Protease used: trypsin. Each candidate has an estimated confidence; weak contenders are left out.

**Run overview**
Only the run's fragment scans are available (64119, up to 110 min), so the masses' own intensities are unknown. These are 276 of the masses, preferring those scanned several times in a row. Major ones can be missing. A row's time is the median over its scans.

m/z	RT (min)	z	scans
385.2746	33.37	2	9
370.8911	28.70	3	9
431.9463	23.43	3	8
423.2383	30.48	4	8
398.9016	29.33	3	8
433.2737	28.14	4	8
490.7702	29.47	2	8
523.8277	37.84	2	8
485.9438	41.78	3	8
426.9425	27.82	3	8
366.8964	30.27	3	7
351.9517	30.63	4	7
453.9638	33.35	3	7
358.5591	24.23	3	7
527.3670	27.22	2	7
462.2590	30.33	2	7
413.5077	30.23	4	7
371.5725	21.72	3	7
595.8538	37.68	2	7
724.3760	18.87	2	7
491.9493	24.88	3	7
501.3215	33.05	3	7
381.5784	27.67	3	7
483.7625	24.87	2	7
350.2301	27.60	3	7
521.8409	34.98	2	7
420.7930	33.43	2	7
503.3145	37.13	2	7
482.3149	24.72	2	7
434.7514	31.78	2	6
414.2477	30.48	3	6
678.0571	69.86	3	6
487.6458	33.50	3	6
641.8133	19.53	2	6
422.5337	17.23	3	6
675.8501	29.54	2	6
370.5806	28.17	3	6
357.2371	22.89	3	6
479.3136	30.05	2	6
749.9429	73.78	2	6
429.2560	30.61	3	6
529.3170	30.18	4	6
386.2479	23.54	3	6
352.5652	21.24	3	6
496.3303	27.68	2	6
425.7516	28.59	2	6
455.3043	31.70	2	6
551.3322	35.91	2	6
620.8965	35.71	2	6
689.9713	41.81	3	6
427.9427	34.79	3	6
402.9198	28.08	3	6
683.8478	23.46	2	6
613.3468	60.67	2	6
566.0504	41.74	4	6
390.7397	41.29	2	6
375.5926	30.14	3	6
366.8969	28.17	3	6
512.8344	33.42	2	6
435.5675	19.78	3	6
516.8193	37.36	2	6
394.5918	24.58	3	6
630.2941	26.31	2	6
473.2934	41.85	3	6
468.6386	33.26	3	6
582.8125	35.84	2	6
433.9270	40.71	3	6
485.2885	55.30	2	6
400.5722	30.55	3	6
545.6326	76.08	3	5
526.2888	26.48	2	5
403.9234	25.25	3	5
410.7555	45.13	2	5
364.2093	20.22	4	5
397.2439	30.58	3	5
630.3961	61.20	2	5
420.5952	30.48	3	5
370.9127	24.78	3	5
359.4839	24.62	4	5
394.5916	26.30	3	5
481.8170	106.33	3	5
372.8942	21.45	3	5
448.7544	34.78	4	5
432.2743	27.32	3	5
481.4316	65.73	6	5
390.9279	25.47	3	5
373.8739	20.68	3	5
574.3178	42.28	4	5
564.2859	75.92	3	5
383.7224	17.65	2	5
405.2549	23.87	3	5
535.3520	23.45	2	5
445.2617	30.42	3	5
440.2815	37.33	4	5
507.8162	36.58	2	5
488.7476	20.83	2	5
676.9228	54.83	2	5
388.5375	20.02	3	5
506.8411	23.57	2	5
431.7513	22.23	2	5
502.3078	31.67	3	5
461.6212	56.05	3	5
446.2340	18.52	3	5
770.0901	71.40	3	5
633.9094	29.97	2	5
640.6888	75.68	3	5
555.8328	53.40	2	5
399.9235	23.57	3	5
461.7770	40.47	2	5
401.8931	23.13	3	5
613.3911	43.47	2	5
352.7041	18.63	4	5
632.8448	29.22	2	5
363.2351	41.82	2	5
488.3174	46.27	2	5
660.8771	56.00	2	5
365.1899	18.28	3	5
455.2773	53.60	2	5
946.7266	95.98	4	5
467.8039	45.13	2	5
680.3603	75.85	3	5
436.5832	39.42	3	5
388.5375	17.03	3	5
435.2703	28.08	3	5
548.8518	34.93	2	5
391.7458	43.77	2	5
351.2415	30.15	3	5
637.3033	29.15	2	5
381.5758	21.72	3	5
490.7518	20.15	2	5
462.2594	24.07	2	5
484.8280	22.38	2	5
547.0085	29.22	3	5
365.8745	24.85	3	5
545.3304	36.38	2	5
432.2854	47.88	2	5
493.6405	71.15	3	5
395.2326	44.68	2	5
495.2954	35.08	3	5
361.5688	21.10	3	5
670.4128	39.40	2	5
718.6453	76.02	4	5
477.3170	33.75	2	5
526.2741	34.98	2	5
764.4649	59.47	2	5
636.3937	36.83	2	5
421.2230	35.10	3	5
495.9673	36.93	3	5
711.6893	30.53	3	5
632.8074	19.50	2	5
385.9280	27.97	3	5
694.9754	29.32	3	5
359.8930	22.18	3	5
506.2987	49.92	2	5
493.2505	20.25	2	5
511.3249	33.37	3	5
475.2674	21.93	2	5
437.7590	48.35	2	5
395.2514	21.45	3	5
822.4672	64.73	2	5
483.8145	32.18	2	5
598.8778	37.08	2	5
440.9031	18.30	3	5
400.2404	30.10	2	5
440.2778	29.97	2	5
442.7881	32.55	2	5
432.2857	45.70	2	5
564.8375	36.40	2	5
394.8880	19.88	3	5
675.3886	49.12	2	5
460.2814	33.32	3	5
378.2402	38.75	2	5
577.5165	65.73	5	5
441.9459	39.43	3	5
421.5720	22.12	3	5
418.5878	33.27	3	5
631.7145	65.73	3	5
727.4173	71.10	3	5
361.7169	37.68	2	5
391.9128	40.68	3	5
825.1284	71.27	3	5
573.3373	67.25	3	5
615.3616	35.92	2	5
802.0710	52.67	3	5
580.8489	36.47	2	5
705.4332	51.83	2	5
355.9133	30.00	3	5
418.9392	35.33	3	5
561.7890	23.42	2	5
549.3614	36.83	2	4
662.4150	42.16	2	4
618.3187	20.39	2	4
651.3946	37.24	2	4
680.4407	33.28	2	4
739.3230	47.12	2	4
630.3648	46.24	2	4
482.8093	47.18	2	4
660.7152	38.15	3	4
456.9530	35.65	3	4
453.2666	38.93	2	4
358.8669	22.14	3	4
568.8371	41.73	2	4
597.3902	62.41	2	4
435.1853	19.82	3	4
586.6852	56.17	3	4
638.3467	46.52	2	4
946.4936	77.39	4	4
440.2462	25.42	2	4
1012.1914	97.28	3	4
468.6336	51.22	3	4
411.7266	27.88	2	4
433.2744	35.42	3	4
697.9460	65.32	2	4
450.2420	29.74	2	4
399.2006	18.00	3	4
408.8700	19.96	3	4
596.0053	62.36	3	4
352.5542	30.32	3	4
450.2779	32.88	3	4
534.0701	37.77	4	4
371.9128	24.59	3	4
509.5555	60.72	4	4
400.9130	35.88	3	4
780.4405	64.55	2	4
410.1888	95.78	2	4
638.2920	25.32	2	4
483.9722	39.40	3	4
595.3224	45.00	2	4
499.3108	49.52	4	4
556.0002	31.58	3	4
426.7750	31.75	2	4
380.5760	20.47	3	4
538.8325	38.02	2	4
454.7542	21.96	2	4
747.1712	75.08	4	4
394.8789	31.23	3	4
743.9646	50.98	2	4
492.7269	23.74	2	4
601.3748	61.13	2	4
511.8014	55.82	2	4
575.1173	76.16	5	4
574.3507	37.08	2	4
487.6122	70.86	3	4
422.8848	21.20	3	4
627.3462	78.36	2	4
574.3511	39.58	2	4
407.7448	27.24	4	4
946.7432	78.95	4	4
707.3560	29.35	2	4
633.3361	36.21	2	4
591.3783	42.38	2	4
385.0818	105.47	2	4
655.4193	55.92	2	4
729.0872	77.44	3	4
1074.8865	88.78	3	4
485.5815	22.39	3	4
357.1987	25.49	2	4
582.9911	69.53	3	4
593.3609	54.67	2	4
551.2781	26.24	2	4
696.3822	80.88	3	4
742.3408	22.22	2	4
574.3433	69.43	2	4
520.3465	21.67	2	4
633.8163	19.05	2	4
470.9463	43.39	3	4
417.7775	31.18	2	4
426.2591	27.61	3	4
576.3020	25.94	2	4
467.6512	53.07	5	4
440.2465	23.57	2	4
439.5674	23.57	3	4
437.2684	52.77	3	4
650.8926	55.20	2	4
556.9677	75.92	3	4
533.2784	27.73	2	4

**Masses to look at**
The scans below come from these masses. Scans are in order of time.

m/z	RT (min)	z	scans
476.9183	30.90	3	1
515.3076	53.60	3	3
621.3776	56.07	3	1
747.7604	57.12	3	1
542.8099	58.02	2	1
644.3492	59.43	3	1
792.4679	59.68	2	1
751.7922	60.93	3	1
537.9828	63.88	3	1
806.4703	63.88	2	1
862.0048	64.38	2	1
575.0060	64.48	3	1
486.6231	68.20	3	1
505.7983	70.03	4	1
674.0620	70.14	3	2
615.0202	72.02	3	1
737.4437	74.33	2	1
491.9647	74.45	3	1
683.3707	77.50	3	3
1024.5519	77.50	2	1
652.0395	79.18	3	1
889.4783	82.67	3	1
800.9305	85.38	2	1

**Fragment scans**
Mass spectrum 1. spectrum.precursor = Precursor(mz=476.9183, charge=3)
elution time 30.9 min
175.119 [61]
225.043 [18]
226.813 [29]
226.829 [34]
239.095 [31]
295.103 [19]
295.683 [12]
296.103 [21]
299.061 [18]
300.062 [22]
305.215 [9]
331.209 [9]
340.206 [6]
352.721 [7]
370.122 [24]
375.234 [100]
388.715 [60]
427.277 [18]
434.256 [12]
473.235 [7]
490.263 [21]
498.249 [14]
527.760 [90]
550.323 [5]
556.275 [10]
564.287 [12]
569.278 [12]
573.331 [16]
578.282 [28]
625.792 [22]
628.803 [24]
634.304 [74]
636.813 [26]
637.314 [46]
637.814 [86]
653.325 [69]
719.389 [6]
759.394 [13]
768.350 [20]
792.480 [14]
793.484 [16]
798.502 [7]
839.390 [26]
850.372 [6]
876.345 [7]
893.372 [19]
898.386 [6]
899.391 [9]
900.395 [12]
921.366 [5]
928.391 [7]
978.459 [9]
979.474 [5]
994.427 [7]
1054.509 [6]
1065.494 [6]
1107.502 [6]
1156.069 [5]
Plausible peptides: {"[+304.2071]-ERADYDTVR": "99%"}
Peak labels: 175.119 -> y1+ | 295.683 -> b2++ | 305.215 -> cleaved tag | 375.234 -> y3+ | 388.715 -> b4++ | 434.256 -> b1+ | 473.235 -> y4-NH3+ | 490.263 -> y4+ | 498.249 -> y8++ | 527.760 -> b6++ | 569.278 -> b7-H2O++ | 573.331 -> b2-NH3+ | 578.282 -> b7++ | 653.325 -> y5+ | 759.394 -> b4-NH3+ | 768.350 -> y6+ | 839.390 -> y7+ | 978.459 -> y8-NH3+ | 1054.509 -> b6+

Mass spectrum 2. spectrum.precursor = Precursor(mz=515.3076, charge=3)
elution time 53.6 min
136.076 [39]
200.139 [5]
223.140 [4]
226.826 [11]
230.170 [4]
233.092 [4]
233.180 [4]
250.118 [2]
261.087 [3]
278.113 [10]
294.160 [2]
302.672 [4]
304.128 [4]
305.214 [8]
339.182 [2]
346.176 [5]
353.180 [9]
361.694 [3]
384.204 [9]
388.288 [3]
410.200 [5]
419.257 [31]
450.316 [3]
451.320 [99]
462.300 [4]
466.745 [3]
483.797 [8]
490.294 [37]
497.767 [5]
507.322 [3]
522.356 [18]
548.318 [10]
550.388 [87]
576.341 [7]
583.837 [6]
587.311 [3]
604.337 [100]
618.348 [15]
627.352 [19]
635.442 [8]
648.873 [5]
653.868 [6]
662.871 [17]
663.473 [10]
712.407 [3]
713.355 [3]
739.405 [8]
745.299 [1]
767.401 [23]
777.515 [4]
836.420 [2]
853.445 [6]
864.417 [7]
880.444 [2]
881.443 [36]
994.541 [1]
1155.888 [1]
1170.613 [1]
Plausible peptides: {"[+304.2071]-NANYNIVK[+304.2071]": "99%"}
Peak labels: 136.076 -> immonium Y | 250.118 -> NY-CO internal | 278.113 -> NY internal | 305.214 -> cleaved tag | 419.257 -> b1+ | 451.320 -> y1+ | 462.300 -> a2+ | 490.294 -> b2+ | 550.388 -> y2+ | 576.341 -> a3+ | 587.311 -> b3-NH3+ | 604.337 -> b3+ | 663.473 -> y3+ | 739.405 -> a4+ | 767.401 -> b4+ | 777.515 -> y4+ | 853.445 -> a5+ | 864.417 -> b5-NH3+ | 881.443 -> b5+

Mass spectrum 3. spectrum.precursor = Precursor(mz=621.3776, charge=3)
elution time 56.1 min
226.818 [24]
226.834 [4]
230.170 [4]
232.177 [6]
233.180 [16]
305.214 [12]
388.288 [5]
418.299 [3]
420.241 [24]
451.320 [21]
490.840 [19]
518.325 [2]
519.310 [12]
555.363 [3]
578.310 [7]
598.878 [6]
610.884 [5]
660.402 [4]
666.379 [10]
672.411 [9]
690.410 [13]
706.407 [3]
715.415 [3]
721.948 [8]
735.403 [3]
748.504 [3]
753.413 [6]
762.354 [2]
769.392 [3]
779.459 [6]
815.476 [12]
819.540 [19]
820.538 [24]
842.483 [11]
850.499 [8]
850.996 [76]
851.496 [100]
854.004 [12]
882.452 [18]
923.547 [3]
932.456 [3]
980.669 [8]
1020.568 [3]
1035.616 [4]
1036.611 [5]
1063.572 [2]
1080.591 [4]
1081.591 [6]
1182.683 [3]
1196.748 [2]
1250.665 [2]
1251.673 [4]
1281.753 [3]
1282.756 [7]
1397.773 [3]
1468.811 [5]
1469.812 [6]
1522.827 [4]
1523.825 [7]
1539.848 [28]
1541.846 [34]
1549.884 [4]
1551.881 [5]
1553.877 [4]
Plausible peptides: {"[+304.2071]-DVFSEPK[+304.2071]K[+304.2071]": "99%"}
Peak labels: 305.214 -> cleaved tag | 420.241 -> b1+ | 451.320 -> y1+ | 490.840 -> y3++ | 519.310 -> b2+ | 555.363 -> y4++ | 598.878 -> y5++ | 666.379 -> b3+ | 672.411 -> y6++ | 706.407 -> b7++ | 721.948 -> y7++ | 735.403 -> b4-H2O+ | 753.413 -> b4+ | 882.452 -> b5+ | 980.669 -> y3+ | 1196.748 -> y5+

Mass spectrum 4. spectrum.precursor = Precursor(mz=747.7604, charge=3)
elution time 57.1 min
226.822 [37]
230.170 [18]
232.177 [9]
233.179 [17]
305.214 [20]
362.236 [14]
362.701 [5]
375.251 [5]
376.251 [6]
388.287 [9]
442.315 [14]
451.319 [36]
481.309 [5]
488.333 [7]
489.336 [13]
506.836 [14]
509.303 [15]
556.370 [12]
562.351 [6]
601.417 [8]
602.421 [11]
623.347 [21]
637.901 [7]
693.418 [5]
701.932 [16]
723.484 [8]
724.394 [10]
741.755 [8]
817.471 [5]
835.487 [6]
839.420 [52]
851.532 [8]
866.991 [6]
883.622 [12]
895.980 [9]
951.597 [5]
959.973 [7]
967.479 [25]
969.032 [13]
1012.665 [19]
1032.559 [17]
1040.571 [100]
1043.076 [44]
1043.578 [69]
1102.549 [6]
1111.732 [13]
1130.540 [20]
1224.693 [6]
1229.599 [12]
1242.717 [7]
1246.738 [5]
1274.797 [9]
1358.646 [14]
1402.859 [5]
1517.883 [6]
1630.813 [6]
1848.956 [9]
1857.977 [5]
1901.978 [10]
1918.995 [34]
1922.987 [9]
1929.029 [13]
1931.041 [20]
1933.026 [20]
Plausible peptides: {"[+304.2071]-GFNTDQYVEK[+304.2071]K[+304.2071]": "99%"}
Peak labels: 305.214 -> cleaved tag | 362.236 -> b1+ | 442.315 -> y2++ | 451.319 -> y1+ | 481.309 -> a2+ | 506.836 -> y3++ | 509.303 -> b2+ | 556.370 -> y4++ | 623.347 -> b3+ | 637.901 -> y5++ | 693.418 -> y6-NH3++ | 701.932 -> y6++ | 724.394 -> b4+ | 741.755 -> parent-H2O+++ | 839.420 -> b5+ | 866.991 -> y9++ | 883.622 -> y2+ | 895.980 -> b10++ | 967.479 -> b6+ | 1012.665 -> y3+ | 1102.549 -> a7+ | 1111.732 -> y4+ | 1130.540 -> b7+ | 1274.797 -> y5+ | 1358.646 -> b9+ | 1402.859 -> y6+ | 1517.883 -> y7+

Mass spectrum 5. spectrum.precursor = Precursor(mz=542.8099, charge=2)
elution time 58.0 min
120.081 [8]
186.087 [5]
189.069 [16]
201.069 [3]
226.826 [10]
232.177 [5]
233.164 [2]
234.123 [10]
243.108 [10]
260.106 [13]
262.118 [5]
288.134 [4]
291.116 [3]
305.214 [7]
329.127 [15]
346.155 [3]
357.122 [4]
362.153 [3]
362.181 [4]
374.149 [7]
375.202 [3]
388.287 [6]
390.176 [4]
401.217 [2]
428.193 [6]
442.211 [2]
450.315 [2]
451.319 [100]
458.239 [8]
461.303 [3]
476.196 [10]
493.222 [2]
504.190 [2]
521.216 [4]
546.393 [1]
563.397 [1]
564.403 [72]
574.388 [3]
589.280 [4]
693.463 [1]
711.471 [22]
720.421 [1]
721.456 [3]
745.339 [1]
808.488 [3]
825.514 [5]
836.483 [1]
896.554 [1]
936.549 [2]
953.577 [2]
Plausible peptides: {"MGANFLK[+304.2071]": "99%"}
Peak labels: 120.081 -> immonium F | 186.087 -> AN internal | 189.069 -> b2+ | 234.123 -> NF-CO internal | 243.108 -> GAN internal | 260.106 -> b3+ | 262.118 -> NF internal | 305.214 -> cleaved tag | 346.155 -> a4+ | 357.122 -> b4-NH3+ | 374.149 -> b4+ | 375.202 -> NFL internal | 390.176 -> GANF internal | 451.319 -> y1+ | 493.222 -> a5+ | 504.190 -> b5-NH3+ | 521.216 -> b5+ | 546.393 -> y2-H2O+ | 564.403 -> y2+ | 693.463 -> y3-H2O+ | 711.471 -> y3+ | 808.488 -> y4-NH3+ | 825.514 -> y4+ | 896.554 -> y5+ | 936.549 -> y6-NH3+ | 953.577 -> y6+

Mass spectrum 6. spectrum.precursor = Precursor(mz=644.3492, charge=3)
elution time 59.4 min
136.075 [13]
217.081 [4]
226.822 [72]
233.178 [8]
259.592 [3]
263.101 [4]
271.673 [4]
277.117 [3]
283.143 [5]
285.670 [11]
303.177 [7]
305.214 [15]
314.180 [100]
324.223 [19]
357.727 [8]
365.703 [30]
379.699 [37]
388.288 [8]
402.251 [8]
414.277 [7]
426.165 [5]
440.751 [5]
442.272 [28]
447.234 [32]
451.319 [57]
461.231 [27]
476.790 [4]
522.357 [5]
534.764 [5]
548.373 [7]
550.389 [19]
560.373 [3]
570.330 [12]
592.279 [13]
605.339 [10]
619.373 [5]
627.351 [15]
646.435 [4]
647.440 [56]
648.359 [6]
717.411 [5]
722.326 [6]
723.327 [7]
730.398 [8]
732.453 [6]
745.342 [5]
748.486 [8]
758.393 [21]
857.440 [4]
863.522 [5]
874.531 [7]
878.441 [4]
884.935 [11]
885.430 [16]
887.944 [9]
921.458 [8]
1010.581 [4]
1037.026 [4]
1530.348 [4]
Plausible peptides: {"[+304.2071]-HQGMYFDTPVK[+304.2071]": "99%"}
Peak labels: 136.075 -> immonium Y | 217.081 -> DT internal | 263.101 -> FD internal | 285.670 -> b2++ | 305.214 -> cleaved tag | 314.180 -> b3++ | 324.223 -> y3++ | 379.699 -> b4++ | 414.277 -> a1+ | 426.165 -> YFD internal | 442.272 -> b1+ | 451.319 -> y1+ | 461.231 -> b5++ | 534.764 -> b6++ | 550.389 -> y2+ | 570.330 -> b2+ | 592.279 -> b7++ | 627.351 -> b3+ | 647.440 -> y3+ | 730.398 -> a4+ | 748.486 -> y4+ | 758.393 -> b4+ | 863.522 -> y5+ | 921.458 -> b5+ | 1010.581 -> y6+

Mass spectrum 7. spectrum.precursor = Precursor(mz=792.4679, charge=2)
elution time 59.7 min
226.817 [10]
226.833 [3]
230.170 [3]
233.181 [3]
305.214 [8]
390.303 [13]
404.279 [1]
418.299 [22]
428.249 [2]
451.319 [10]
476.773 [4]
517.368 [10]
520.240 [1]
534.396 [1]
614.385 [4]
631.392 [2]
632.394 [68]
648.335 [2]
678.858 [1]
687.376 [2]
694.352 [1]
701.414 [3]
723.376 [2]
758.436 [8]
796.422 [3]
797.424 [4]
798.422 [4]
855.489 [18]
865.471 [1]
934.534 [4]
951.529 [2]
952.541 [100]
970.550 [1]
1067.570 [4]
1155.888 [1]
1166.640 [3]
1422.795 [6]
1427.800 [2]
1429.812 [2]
Plausible peptides: {"[+304.2071]-IVDPPGSYK[+304.2071]": "99%"}
Peak labels: 305.214 -> cleaved tag | 390.303 -> a1+ | 418.299 -> b1+ | 428.249 -> y5++ | 451.319 -> y1+ | 476.773 -> y6++ | 517.368 -> b2+ | 614.385 -> y2+ | 632.394 -> b3+ | 701.414 -> y3+ | 758.436 -> y4+ | 855.489 -> y5+ | 934.534 -> y6-H2O+ | 952.541 -> y6+ | 970.550 -> b7+ | 1067.570 -> y7+ | 1166.640 -> y8+

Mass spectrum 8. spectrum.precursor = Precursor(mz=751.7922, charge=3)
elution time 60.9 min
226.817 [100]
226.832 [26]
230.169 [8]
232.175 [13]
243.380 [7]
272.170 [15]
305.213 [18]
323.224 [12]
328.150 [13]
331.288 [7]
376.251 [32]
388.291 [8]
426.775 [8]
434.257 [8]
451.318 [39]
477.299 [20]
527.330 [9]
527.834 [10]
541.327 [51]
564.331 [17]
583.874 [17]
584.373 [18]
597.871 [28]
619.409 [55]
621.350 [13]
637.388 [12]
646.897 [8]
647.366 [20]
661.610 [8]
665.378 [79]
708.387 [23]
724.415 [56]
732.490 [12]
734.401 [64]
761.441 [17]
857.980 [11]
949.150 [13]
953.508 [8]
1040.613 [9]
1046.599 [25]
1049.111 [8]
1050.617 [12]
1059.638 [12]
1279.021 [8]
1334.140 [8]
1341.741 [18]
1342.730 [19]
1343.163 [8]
Plausible peptides: {"[+304.2071]-K[+304.2071]DTQIPTELPAK[+304.2071]": "99%"}
Peak labels: 305.213 -> cleaved tag | 328.150 -> PTE internal | 426.775 -> b2++ | 451.318 -> y1+ | 477.299 -> b3++ | 541.327 -> b4++ | 597.871 -> b5++ | 619.409 -> y3+ | 637.388 -> b6-H2O++ | 732.490 -> y4+ | 761.441 -> b8++ | 1059.638 -> y7+

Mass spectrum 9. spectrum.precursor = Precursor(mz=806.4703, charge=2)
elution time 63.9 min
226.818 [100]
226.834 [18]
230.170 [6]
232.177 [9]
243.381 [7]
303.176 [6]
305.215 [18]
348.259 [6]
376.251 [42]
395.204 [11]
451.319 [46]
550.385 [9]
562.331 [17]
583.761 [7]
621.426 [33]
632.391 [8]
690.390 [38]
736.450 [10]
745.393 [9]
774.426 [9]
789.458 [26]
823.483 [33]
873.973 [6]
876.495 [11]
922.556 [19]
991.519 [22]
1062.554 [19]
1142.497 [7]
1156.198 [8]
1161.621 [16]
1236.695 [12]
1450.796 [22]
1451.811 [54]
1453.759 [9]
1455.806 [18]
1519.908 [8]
Plausible peptides: {"[+304.2071]-AWQVSDAVK[+304.2071]": "99%"}
Peak labels: 305.215 -> cleaved tag | 348.259 -> a1+ | 376.251 -> b1+ | 451.319 -> y1+ | 550.385 -> y2+ | 562.331 -> b2+ | 621.426 -> y3+ | 690.390 -> b3+ | 736.450 -> y4+ | 789.458 -> b4+ | 823.483 -> y5+ | 876.495 -> b5+ | 922.556 -> y6+ | 991.519 -> b6+ | 1062.554 -> b7+ | 1161.621 -> b8+ | 1236.695 -> y8+

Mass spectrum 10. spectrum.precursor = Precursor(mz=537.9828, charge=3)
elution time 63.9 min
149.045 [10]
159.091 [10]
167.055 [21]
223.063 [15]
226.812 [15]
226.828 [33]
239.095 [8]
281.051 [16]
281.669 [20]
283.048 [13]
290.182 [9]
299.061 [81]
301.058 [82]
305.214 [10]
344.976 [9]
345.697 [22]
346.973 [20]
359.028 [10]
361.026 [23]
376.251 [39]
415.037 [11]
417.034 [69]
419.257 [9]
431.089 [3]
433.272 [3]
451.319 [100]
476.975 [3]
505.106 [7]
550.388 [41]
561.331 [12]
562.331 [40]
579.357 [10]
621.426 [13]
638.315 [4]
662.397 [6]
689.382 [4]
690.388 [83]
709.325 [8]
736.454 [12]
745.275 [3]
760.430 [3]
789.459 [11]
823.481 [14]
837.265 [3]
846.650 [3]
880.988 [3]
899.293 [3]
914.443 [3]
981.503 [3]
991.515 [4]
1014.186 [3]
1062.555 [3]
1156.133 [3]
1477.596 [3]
Same neutral mass as scan 9, in a different charge state and at about the same time. Shared peaks include that scan's b4+, b6+, b7+, y1+, y2+, y3+, y4+ and y5+.
Plausible peptides: {"[+304.2071]-AWQVSDAVK[+304.2071]": "99%"}
Peak labels: 159.091 -> immonium W | 305.214 -> cleaved tag | 376.251 -> b1+ | 451.319 -> y1+ | 550.388 -> y2+ | 562.331 -> b2+ | 621.426 -> y3+ | 662.397 -> a3+ | 690.388 -> b3+ | 736.454 -> y4+ | 789.459 -> b4+ | 823.481 -> y5+ | 991.515 -> b6+ | 1062.555 -> b7+

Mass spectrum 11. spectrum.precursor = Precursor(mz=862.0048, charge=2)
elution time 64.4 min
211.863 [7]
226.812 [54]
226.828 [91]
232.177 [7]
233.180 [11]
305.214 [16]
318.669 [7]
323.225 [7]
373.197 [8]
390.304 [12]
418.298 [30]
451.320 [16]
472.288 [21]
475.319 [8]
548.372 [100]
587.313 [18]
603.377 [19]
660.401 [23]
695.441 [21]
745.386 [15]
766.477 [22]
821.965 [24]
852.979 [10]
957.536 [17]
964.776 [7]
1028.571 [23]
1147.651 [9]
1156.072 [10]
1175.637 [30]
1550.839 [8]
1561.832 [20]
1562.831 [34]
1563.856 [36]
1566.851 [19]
Plausible peptides: {"[+304.2071]-IGQGPAEAFPK[+304.2071]": "99%"}
Peak labels: 305.214 -> cleaved tag | 390.304 -> a1+ | 418.298 -> b1+ | 451.320 -> y1+ | 475.319 -> b2+ | 548.372 -> y2+ | 603.377 -> b3+ | 660.401 -> b4+ | 695.441 -> y3+ | 766.477 -> y4+ | 957.536 -> b7+ | 1028.571 -> b8+ | 1175.637 -> b9+

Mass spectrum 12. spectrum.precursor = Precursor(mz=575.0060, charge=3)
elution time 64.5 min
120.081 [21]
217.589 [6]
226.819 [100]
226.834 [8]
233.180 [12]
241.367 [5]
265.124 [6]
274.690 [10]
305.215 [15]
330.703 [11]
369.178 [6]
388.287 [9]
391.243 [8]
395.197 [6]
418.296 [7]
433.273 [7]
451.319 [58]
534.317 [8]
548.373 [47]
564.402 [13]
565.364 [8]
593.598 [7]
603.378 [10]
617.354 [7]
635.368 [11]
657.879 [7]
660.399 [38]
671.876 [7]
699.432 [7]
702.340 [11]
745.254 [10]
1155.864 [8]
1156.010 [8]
Same neutral mass as scan 11, at another charge and at about the same time. Shared peaks include that scan's b1+, b3+, b4+, y1+ and y2+.
Plausible peptides: {"[+304.2071]-IGQGPAEAFPK[+304.2071]": "99%"}
Peak labels: 120.081 -> immonium F | 274.690 -> y2++ | 305.215 -> cleaved tag | 369.178 -> PAEA internal | 418.296 -> b1+ | 451.319 -> y1+ | 548.373 -> y2+ | 603.378 -> b3+ | 660.399 -> b4+

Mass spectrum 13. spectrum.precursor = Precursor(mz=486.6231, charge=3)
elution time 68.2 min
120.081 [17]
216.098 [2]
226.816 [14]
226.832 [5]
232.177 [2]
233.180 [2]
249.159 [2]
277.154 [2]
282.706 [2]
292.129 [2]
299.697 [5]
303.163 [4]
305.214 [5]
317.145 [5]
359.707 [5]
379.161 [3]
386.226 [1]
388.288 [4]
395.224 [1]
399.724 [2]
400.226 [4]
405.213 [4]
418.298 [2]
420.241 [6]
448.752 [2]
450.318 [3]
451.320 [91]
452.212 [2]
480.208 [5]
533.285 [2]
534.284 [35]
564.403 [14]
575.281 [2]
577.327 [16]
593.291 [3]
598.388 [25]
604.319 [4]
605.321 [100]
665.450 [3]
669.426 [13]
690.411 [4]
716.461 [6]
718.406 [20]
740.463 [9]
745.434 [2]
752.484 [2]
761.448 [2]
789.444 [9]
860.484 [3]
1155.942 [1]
Plausible peptides: {"[+304.2071]-DNALAAFK[+304.2071]": "99%"}
Peak labels: 120.081 -> immonium F | 299.697 -> y2++ | 305.214 -> cleaved tag | 420.241 -> b1+ | 451.320 -> y1+ | 534.284 -> b2+ | 577.327 -> a3+ | 598.388 -> y2+ | 605.321 -> b3+ | 669.426 -> y3+ | 690.411 -> a4+ | 718.406 -> b4+ | 740.463 -> y4+ | 761.448 -> a5+ | 789.444 -> b5+ | 860.484 -> b6+

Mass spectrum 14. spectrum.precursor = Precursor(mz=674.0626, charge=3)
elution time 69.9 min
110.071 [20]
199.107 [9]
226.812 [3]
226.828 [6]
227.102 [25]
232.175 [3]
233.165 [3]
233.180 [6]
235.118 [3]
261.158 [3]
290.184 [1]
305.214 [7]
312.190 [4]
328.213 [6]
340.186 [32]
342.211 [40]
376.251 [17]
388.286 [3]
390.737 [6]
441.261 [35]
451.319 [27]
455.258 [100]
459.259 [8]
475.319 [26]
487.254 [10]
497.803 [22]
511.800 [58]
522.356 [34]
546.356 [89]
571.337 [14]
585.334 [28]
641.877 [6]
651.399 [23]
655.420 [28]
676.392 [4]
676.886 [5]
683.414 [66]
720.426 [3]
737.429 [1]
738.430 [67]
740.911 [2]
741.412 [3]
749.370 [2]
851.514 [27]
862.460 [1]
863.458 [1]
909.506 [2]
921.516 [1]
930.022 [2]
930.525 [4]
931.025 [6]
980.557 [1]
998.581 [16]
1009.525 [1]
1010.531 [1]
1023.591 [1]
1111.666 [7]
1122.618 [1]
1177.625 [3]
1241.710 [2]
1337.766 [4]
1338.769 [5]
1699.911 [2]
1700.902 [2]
Plausible peptides: {"[+304.2071]-AVAHPELFLSEAK[+304.2071]": "99%"}
Peak labels: 110.071 -> immonium H | 199.107 -> PE-CO internal | 227.102 -> PE internal | 233.165 -> LF-CO internal | 235.118 -> HP internal | 261.158 -> LF internal | 305.214 -> cleaved tag | 340.186 -> PEL internal | 342.211 -> b4++ | 376.251 -> b1+ | 390.737 -> b5++ | 451.319 -> y1+ | 455.258 -> b6++ | 475.319 -> b2+ | 487.254 -> PELF internal | 511.800 -> b7++ | 522.356 -> y2+ | 546.356 -> b3+ | 585.334 -> b8++ | 641.877 -> b9++ | 651.399 -> y3+ | 655.420 -> a4+ | 676.392 -> b10-H2O++ | 683.414 -> b4+ | 720.426 -> y4-H2O+ | 738.430 -> y4+ | 740.911 -> b11-H2O++ | 741.412 -> b11-H2O++ isotope | 851.514 -> y5+ | 909.506 -> b6+ | 998.581 -> y6+ | 1111.666 -> y7+ | 1337.766 -> y9+ | 1338.769 -> y9+ isotope

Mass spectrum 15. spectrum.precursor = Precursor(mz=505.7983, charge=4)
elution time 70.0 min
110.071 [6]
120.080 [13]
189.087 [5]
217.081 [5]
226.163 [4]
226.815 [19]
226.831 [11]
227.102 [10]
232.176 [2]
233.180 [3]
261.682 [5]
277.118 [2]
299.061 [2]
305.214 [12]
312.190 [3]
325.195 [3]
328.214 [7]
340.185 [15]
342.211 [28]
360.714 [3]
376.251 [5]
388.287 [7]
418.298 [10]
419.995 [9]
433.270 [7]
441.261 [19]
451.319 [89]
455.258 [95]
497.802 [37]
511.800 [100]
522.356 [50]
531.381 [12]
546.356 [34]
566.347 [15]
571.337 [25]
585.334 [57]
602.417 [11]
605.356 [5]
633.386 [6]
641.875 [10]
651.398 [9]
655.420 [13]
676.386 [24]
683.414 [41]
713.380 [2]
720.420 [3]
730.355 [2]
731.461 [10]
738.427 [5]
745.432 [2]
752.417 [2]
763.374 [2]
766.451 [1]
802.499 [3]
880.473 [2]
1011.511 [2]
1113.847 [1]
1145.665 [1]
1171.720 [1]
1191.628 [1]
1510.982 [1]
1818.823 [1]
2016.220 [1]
The same neutral mass as scan 14, at another charge and at about the same time. Shared peaks include that scan's b6++, b7++, b8++, b9++, y1+, y2+, y3+ and y4+.
Plausible peptides: {"[+304.2071]-AVAHPELFLSEAK[+304.2071]": "99%"}
Peak labels: 110.071 -> immonium H | 120.080 -> immonium F | 189.087 -> SE-CO internal | 217.081 -> SE internal | 226.163 -> y1++ | 227.102 -> PE internal | 261.682 -> y2++ | 305.214 -> cleaved tag | 340.185 -> PEL internal | 342.211 -> b4++ | 360.714 -> y4-H2O++ | 376.251 -> b1+ | 451.319 -> y1+ | 455.258 -> b6++ | 511.800 -> b7++ | 522.356 -> y2+ | 546.356 -> b3+ | 585.334 -> b8++ | 633.386 -> y3-H2O+ | 641.875 -> b9++ | 651.398 -> y3+ | 655.420 -> a4+ | 676.386 -> b10-H2O++ | 683.414 -> b4+ | 720.420 -> y4-H2O+ | 738.427 -> y4+

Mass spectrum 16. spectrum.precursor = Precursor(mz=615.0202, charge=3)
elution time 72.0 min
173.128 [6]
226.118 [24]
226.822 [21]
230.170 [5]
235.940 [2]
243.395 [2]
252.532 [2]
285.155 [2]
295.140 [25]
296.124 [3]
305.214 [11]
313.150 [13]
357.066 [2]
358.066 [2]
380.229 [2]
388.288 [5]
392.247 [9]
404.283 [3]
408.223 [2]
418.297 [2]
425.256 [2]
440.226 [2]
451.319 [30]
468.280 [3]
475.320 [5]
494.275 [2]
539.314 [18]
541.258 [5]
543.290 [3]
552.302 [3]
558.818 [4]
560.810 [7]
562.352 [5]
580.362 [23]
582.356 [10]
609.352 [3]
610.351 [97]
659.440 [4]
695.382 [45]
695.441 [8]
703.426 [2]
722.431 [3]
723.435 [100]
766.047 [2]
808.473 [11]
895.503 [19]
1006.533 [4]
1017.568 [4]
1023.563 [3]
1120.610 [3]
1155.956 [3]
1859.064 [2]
Plausible peptides: {"[+304.2071]-SFALPQSIDEK[+304.2071]": "99%"}
Peak labels: 226.118 -> PQ internal | 295.140 -> PQS-H2O internal | 305.214 -> cleaved tag | 313.150 -> PQS internal | 392.247 -> b1+ | 451.319 -> y1+ | 539.314 -> b2+ | 541.258 -> PQSID internal | 552.302 -> y7-NH3++ | 560.810 -> y7++ | 562.352 -> y2-H2O+ | 580.362 -> y2+ | 582.356 -> a3+ | 610.351 -> b3+ | 695.382 -> y3+ | 695.441 -> a4+ | 723.435 -> b4+ | 808.473 -> y4+ | 895.503 -> y5+ | 1006.533 -> y6-NH3+ | 1017.568 -> b7-H2O+ | 1023.563 -> y6+ | 1120.610 -> y7+

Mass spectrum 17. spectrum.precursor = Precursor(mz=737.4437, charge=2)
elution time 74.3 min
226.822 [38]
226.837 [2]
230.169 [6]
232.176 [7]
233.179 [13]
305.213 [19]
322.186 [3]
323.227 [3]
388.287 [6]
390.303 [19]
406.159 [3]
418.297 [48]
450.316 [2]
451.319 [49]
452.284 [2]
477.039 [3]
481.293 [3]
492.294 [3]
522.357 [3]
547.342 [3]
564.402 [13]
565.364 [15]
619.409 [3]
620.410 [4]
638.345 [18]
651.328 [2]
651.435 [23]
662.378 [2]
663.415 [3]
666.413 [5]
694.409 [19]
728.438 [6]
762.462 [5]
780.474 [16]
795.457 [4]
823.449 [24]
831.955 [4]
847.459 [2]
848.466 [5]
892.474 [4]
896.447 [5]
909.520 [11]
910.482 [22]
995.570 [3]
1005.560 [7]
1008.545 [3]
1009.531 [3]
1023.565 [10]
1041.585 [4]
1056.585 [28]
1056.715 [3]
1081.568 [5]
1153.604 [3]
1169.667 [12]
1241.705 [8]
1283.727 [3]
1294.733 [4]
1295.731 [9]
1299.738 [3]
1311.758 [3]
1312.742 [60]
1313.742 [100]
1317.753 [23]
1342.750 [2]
Plausible peptides: {"[+304.2071]-LFEESLK[+304.2071]": "99%"}
Peak labels: 305.213 -> cleaved tag | 390.303 -> a1+ | 406.159 -> FEE internal | 418.297 -> b1+ | 451.319 -> y1+ | 564.402 -> y2+ | 565.364 -> b2+ | 651.435 -> y3+ | 666.413 -> a3+ | 694.409 -> b3+ | 728.438 -> parent-H2O++ | 762.462 -> y4-H2O+ | 780.474 -> y4+ | 795.457 -> a4+ | 823.449 -> b4+ | 892.474 -> b5-H2O+ | 909.520 -> y5+ | 910.482 -> b5+ | 995.570 -> a6+ | 1005.560 -> b6-H2O+ | 1023.565 -> b6+ | 1056.585 -> y6+

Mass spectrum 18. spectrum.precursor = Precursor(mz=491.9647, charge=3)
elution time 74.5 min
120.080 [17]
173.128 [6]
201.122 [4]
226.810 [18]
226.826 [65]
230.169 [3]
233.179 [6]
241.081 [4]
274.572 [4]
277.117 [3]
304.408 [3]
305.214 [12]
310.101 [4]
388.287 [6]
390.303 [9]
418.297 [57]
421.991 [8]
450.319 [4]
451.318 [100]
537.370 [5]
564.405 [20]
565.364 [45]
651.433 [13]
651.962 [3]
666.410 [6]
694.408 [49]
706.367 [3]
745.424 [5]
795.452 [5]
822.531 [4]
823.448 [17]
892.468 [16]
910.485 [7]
Same neutral mass as scan 17, in a different charge state and at about the same time. Recurring here: that scan's b1+, b2+, b3+, b4+, b5+, y1+, y2+ and y3+.
Plausible peptides: {"[+304.2071]-LFEESLK[+304.2071]": "99%"}
Peak labels: 120.080 -> immonium F | 173.128 -> SL-CO internal | 201.122 -> SL internal | 277.117 -> FE internal | 305.214 -> cleaved tag | 390.303 -> a1+ | 418.297 -> b1+ | 451.318 -> y1+ | 537.370 -> a2+ | 564.405 -> y2+ | 565.364 -> b2+ | 651.433 -> y3+ | 666.410 -> a3+ | 694.408 -> b3+ | 795.452 -> a4+ | 823.448 -> b4+ | 892.468 -> b5-H2O+ | 910.485 -> b5+

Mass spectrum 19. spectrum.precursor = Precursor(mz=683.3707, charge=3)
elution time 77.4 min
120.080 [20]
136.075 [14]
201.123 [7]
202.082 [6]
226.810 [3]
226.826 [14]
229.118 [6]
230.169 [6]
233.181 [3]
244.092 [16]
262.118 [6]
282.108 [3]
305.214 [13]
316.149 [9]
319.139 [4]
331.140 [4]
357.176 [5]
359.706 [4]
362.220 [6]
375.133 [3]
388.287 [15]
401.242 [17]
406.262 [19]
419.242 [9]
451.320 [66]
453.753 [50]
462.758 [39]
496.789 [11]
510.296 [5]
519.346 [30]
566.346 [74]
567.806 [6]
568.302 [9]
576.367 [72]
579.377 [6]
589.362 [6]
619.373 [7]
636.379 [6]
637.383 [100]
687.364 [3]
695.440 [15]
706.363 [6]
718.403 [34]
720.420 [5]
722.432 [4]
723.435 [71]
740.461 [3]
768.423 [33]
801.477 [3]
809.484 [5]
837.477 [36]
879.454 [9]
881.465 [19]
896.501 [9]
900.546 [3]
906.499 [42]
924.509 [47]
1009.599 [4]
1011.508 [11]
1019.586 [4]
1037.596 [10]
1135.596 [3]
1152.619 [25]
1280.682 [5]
Plausible peptides: {"[+304.2071]-TLGFNSLDQMADK[+304.2071]": "99%"}
Peak labels: 120.080 -> immonium F | 201.123 -> SL internal | 202.082 -> NS internal | 229.118 -> LD internal | 244.092 -> DQ internal | 262.118 -> FN internal | 305.214 -> cleaved tag | 316.149 -> SLD internal | 319.139 -> GFN internal | 331.140 -> QMA internal | 357.176 -> LDQ internal | 375.133 -> DQM internal | 406.262 -> b1+ | 451.320 -> y1+ | 519.346 -> b2+ | 566.346 -> y2+ | 576.367 -> b3+ | 619.373 -> y3-H2O+ | 637.383 -> y3+ | 695.440 -> a4+ | 723.435 -> b4+ | 768.423 -> y4+ | 809.484 -> a5+ | 837.477 -> b5+ | 879.454 -> y5-NH3+ | 906.499 -> b6-H2O+ | 924.509 -> b6+ | 1009.599 -> a7+ | 1011.508 -> y6+ | 1019.586 -> b7-H2O+ | 1037.596 -> b7+ | 1135.596 -> b8-NH3+ | 1152.619 -> b8+ | 1280.682 -> b9+

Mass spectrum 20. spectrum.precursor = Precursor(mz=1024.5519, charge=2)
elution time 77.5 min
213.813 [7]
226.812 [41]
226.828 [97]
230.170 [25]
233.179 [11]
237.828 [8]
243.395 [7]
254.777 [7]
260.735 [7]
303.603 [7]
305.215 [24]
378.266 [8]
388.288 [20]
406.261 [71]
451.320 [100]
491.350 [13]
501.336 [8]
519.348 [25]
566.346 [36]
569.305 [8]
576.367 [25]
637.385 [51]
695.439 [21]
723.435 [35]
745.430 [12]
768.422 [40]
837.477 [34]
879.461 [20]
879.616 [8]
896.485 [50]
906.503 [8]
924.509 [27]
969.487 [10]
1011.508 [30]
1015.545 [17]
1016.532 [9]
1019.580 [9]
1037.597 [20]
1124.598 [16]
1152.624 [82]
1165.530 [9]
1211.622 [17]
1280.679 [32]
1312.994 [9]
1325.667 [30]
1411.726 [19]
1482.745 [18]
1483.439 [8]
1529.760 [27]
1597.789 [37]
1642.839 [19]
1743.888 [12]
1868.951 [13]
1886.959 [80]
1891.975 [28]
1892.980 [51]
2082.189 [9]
The same neutral mass as scan 19, at another charge and at about the same time. Shared peaks include scan 19's b7+, b8+, b9+, y1+, y2+, y3+, y4+ and y6+.
Plausible peptides: {"[+304.2071]-TLGFNSLDQMADK[+304.2071]": "99%"}
Peak labels: 305.215 -> cleaved tag | 378.266 -> a1+ | 406.261 -> b1+ | 451.320 -> y1+ | 491.350 -> a2+ | 501.336 -> b2-H2O+ | 519.348 -> b2+ | 566.346 -> y2+ | 576.367 -> b3+ | 637.385 -> y3+ | 695.439 -> a4+ | 723.435 -> b4+ | 768.422 -> y4+ | 837.477 -> b5+ | 879.461 -> y5-NH3+ | 896.485 -> y5+ | 906.503 -> b6-H2O+ | 924.509 -> b6+ | 1011.508 -> y6+ | 1015.545 -> parent-H2O++ | 1019.580 -> b7-H2O+ | 1037.597 -> b7+ | 1124.598 -> y7+ | 1152.624 -> b8+ | 1211.622 -> y8+ | 1280.679 -> b9+ | 1325.667 -> y9+ | 1411.726 -> b10+ | 1482.745 -> b11+ | 1529.760 -> y11+ | 1597.789 -> b12+ | 1642.839 -> y12+

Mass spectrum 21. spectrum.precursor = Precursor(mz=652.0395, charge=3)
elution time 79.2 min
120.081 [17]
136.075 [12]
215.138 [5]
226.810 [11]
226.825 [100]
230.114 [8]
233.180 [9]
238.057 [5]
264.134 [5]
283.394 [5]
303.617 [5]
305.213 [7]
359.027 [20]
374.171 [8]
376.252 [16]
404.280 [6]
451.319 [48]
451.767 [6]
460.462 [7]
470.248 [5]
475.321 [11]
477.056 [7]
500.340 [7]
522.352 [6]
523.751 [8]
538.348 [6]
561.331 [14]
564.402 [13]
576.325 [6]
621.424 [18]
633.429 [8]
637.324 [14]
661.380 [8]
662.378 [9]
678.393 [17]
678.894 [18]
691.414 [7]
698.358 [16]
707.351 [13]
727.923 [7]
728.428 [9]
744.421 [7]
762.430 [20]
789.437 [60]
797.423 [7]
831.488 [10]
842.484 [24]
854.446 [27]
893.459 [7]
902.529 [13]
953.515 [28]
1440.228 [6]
Plausible peptides: {"[+304.2071]-AQGLDIVVGVVETHGR": "99%"}
Peak labels: 305.213 -> cleaved tag | 376.252 -> b1+ | 470.248 -> y4+ | 561.331 -> b3+ | 698.358 -> y6+ | 789.437 -> b5+ | 797.423 -> y7+ | 854.446 -> y8+ | 902.529 -> b6+ | 953.515 -> y9+

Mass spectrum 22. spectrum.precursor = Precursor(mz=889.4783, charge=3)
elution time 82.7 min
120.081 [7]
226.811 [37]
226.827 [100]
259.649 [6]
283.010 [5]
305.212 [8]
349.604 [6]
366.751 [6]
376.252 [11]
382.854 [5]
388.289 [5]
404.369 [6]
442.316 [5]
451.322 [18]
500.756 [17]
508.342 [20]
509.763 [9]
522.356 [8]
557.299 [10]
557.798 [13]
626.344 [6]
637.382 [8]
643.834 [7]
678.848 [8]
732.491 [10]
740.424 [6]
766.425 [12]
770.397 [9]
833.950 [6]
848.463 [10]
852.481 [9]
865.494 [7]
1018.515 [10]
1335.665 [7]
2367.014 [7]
Plausible peptides: {"[+304.2071]-ASYSGFTLVLDSQQVEEGK[+304.2071]": "99%"}
Peak labels: 120.081 -> immonium F | 305.212 -> cleaved tag | 376.252 -> b1+ | 451.322 -> y1+ | 508.342 -> y2+ | 626.344 -> b3+ | 637.382 -> y3+ | 766.425 -> y4+ | 770.397 -> b5+ | 848.463 -> y5-NH3+ | 865.494 -> y5+ | 1018.515 -> b7+

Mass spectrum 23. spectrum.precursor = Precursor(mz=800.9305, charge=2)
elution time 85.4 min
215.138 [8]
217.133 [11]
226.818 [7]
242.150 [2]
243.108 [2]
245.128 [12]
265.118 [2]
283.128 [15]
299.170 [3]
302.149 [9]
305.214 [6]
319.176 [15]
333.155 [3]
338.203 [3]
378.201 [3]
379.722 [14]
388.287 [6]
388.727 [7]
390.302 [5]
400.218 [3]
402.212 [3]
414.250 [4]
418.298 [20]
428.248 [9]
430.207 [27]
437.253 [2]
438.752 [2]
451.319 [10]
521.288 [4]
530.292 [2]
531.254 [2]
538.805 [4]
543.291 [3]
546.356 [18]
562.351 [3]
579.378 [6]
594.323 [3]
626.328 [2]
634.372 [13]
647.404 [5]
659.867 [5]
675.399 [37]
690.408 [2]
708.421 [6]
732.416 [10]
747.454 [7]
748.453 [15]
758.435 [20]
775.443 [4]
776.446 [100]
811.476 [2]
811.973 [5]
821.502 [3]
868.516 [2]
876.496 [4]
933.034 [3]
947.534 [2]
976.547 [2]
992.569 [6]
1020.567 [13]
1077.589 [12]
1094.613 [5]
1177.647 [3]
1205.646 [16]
Plausible peptides: {"[+304.2071]-LQETPFGQLTY": "99%"}
Peak labels: 215.138 -> LT internal | 217.133 -> PF-CO internal | 242.150 -> QL internal | 245.128 -> PF internal | 265.118 -> y2-H2O+ | 283.128 -> y2+ | 299.170 -> GQL internal | 302.149 -> PFG internal | 305.214 -> cleaved tag | 333.155 -> FGQ internal | 378.201 -> y3-H2O+ | 390.302 -> a1+ | 400.218 -> GQLT internal | 418.298 -> b1+ | 430.207 -> PFGQ internal | 543.291 -> PFGQL internal | 546.356 -> b2+ | 647.404 -> a3+ | 675.399 -> b3+ | 748.453 -> a4+ | 758.435 -> b4-H2O+ | 776.446 -> b4+ | 992.569 -> a6+ | 1020.567 -> b6+ | 1077.589 -> b7+ | 1177.647 -> a8+ | 1205.646 -> b8+

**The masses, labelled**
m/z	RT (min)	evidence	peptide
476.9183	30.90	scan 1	[+304.2071]-ERADYDTVR
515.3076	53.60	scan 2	[+304.2071]-NANYNIVK[+304.2071]
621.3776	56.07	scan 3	[+304.2071]-DVFSEPK[+304.2071]K[+304.2071]
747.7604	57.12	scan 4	[+304.2071]-GFNTDQYVEK[+304.2071]K[+304.2071]
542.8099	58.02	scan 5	MGANFLK[+304.2071]
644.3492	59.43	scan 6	[+304.2071]-HQGMYFDTPVK[+304.2071]
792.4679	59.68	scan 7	[+304.2071]-IVDPPGSYK[+304.2071]
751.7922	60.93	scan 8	[+304.2071]-K[+304.2071]DTQIPTELPAK[+304.2071]
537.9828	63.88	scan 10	[+304.2071]-AWQVSDAVK[+304.2071]
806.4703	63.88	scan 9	[+304.2071]-AWQVSDAVK[+304.2071]
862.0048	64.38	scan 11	[+304.2071]-IGQGPAEAFPK[+304.2071]
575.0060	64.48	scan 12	[+304.2071]-IGQGPAEAFPK[+304.2071]
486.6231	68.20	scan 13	[+304.2071]-DNALAAFK[+304.2071]
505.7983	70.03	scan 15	[+304.2071]-AVAHPELFLSEAK[+304.2071]
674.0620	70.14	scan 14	[+304.2071]-AVAHPELFLSEAK[+304.2071]
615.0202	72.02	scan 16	[+304.2071]-SFALPQSIDEK[+304.2071]
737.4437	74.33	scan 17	[+304.2071]-LFEESLK[+304.2071]
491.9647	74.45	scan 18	[+304.2071]-LFEESLK[+304.2071]
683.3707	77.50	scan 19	[+304.2071]-TLGFNSLDQMADK[+304.2071]
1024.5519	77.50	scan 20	[+304.2071]-TLGFNSLDQMADK[+304.2071]
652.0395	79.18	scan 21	[+304.2071]-AQGLDIVVGVVETHGR
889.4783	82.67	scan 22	[+304.2071]-ASYSGFTLVLDSQQVEEGK[+304.2071]
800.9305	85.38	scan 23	[+304.2071]-LQETPFGQLTY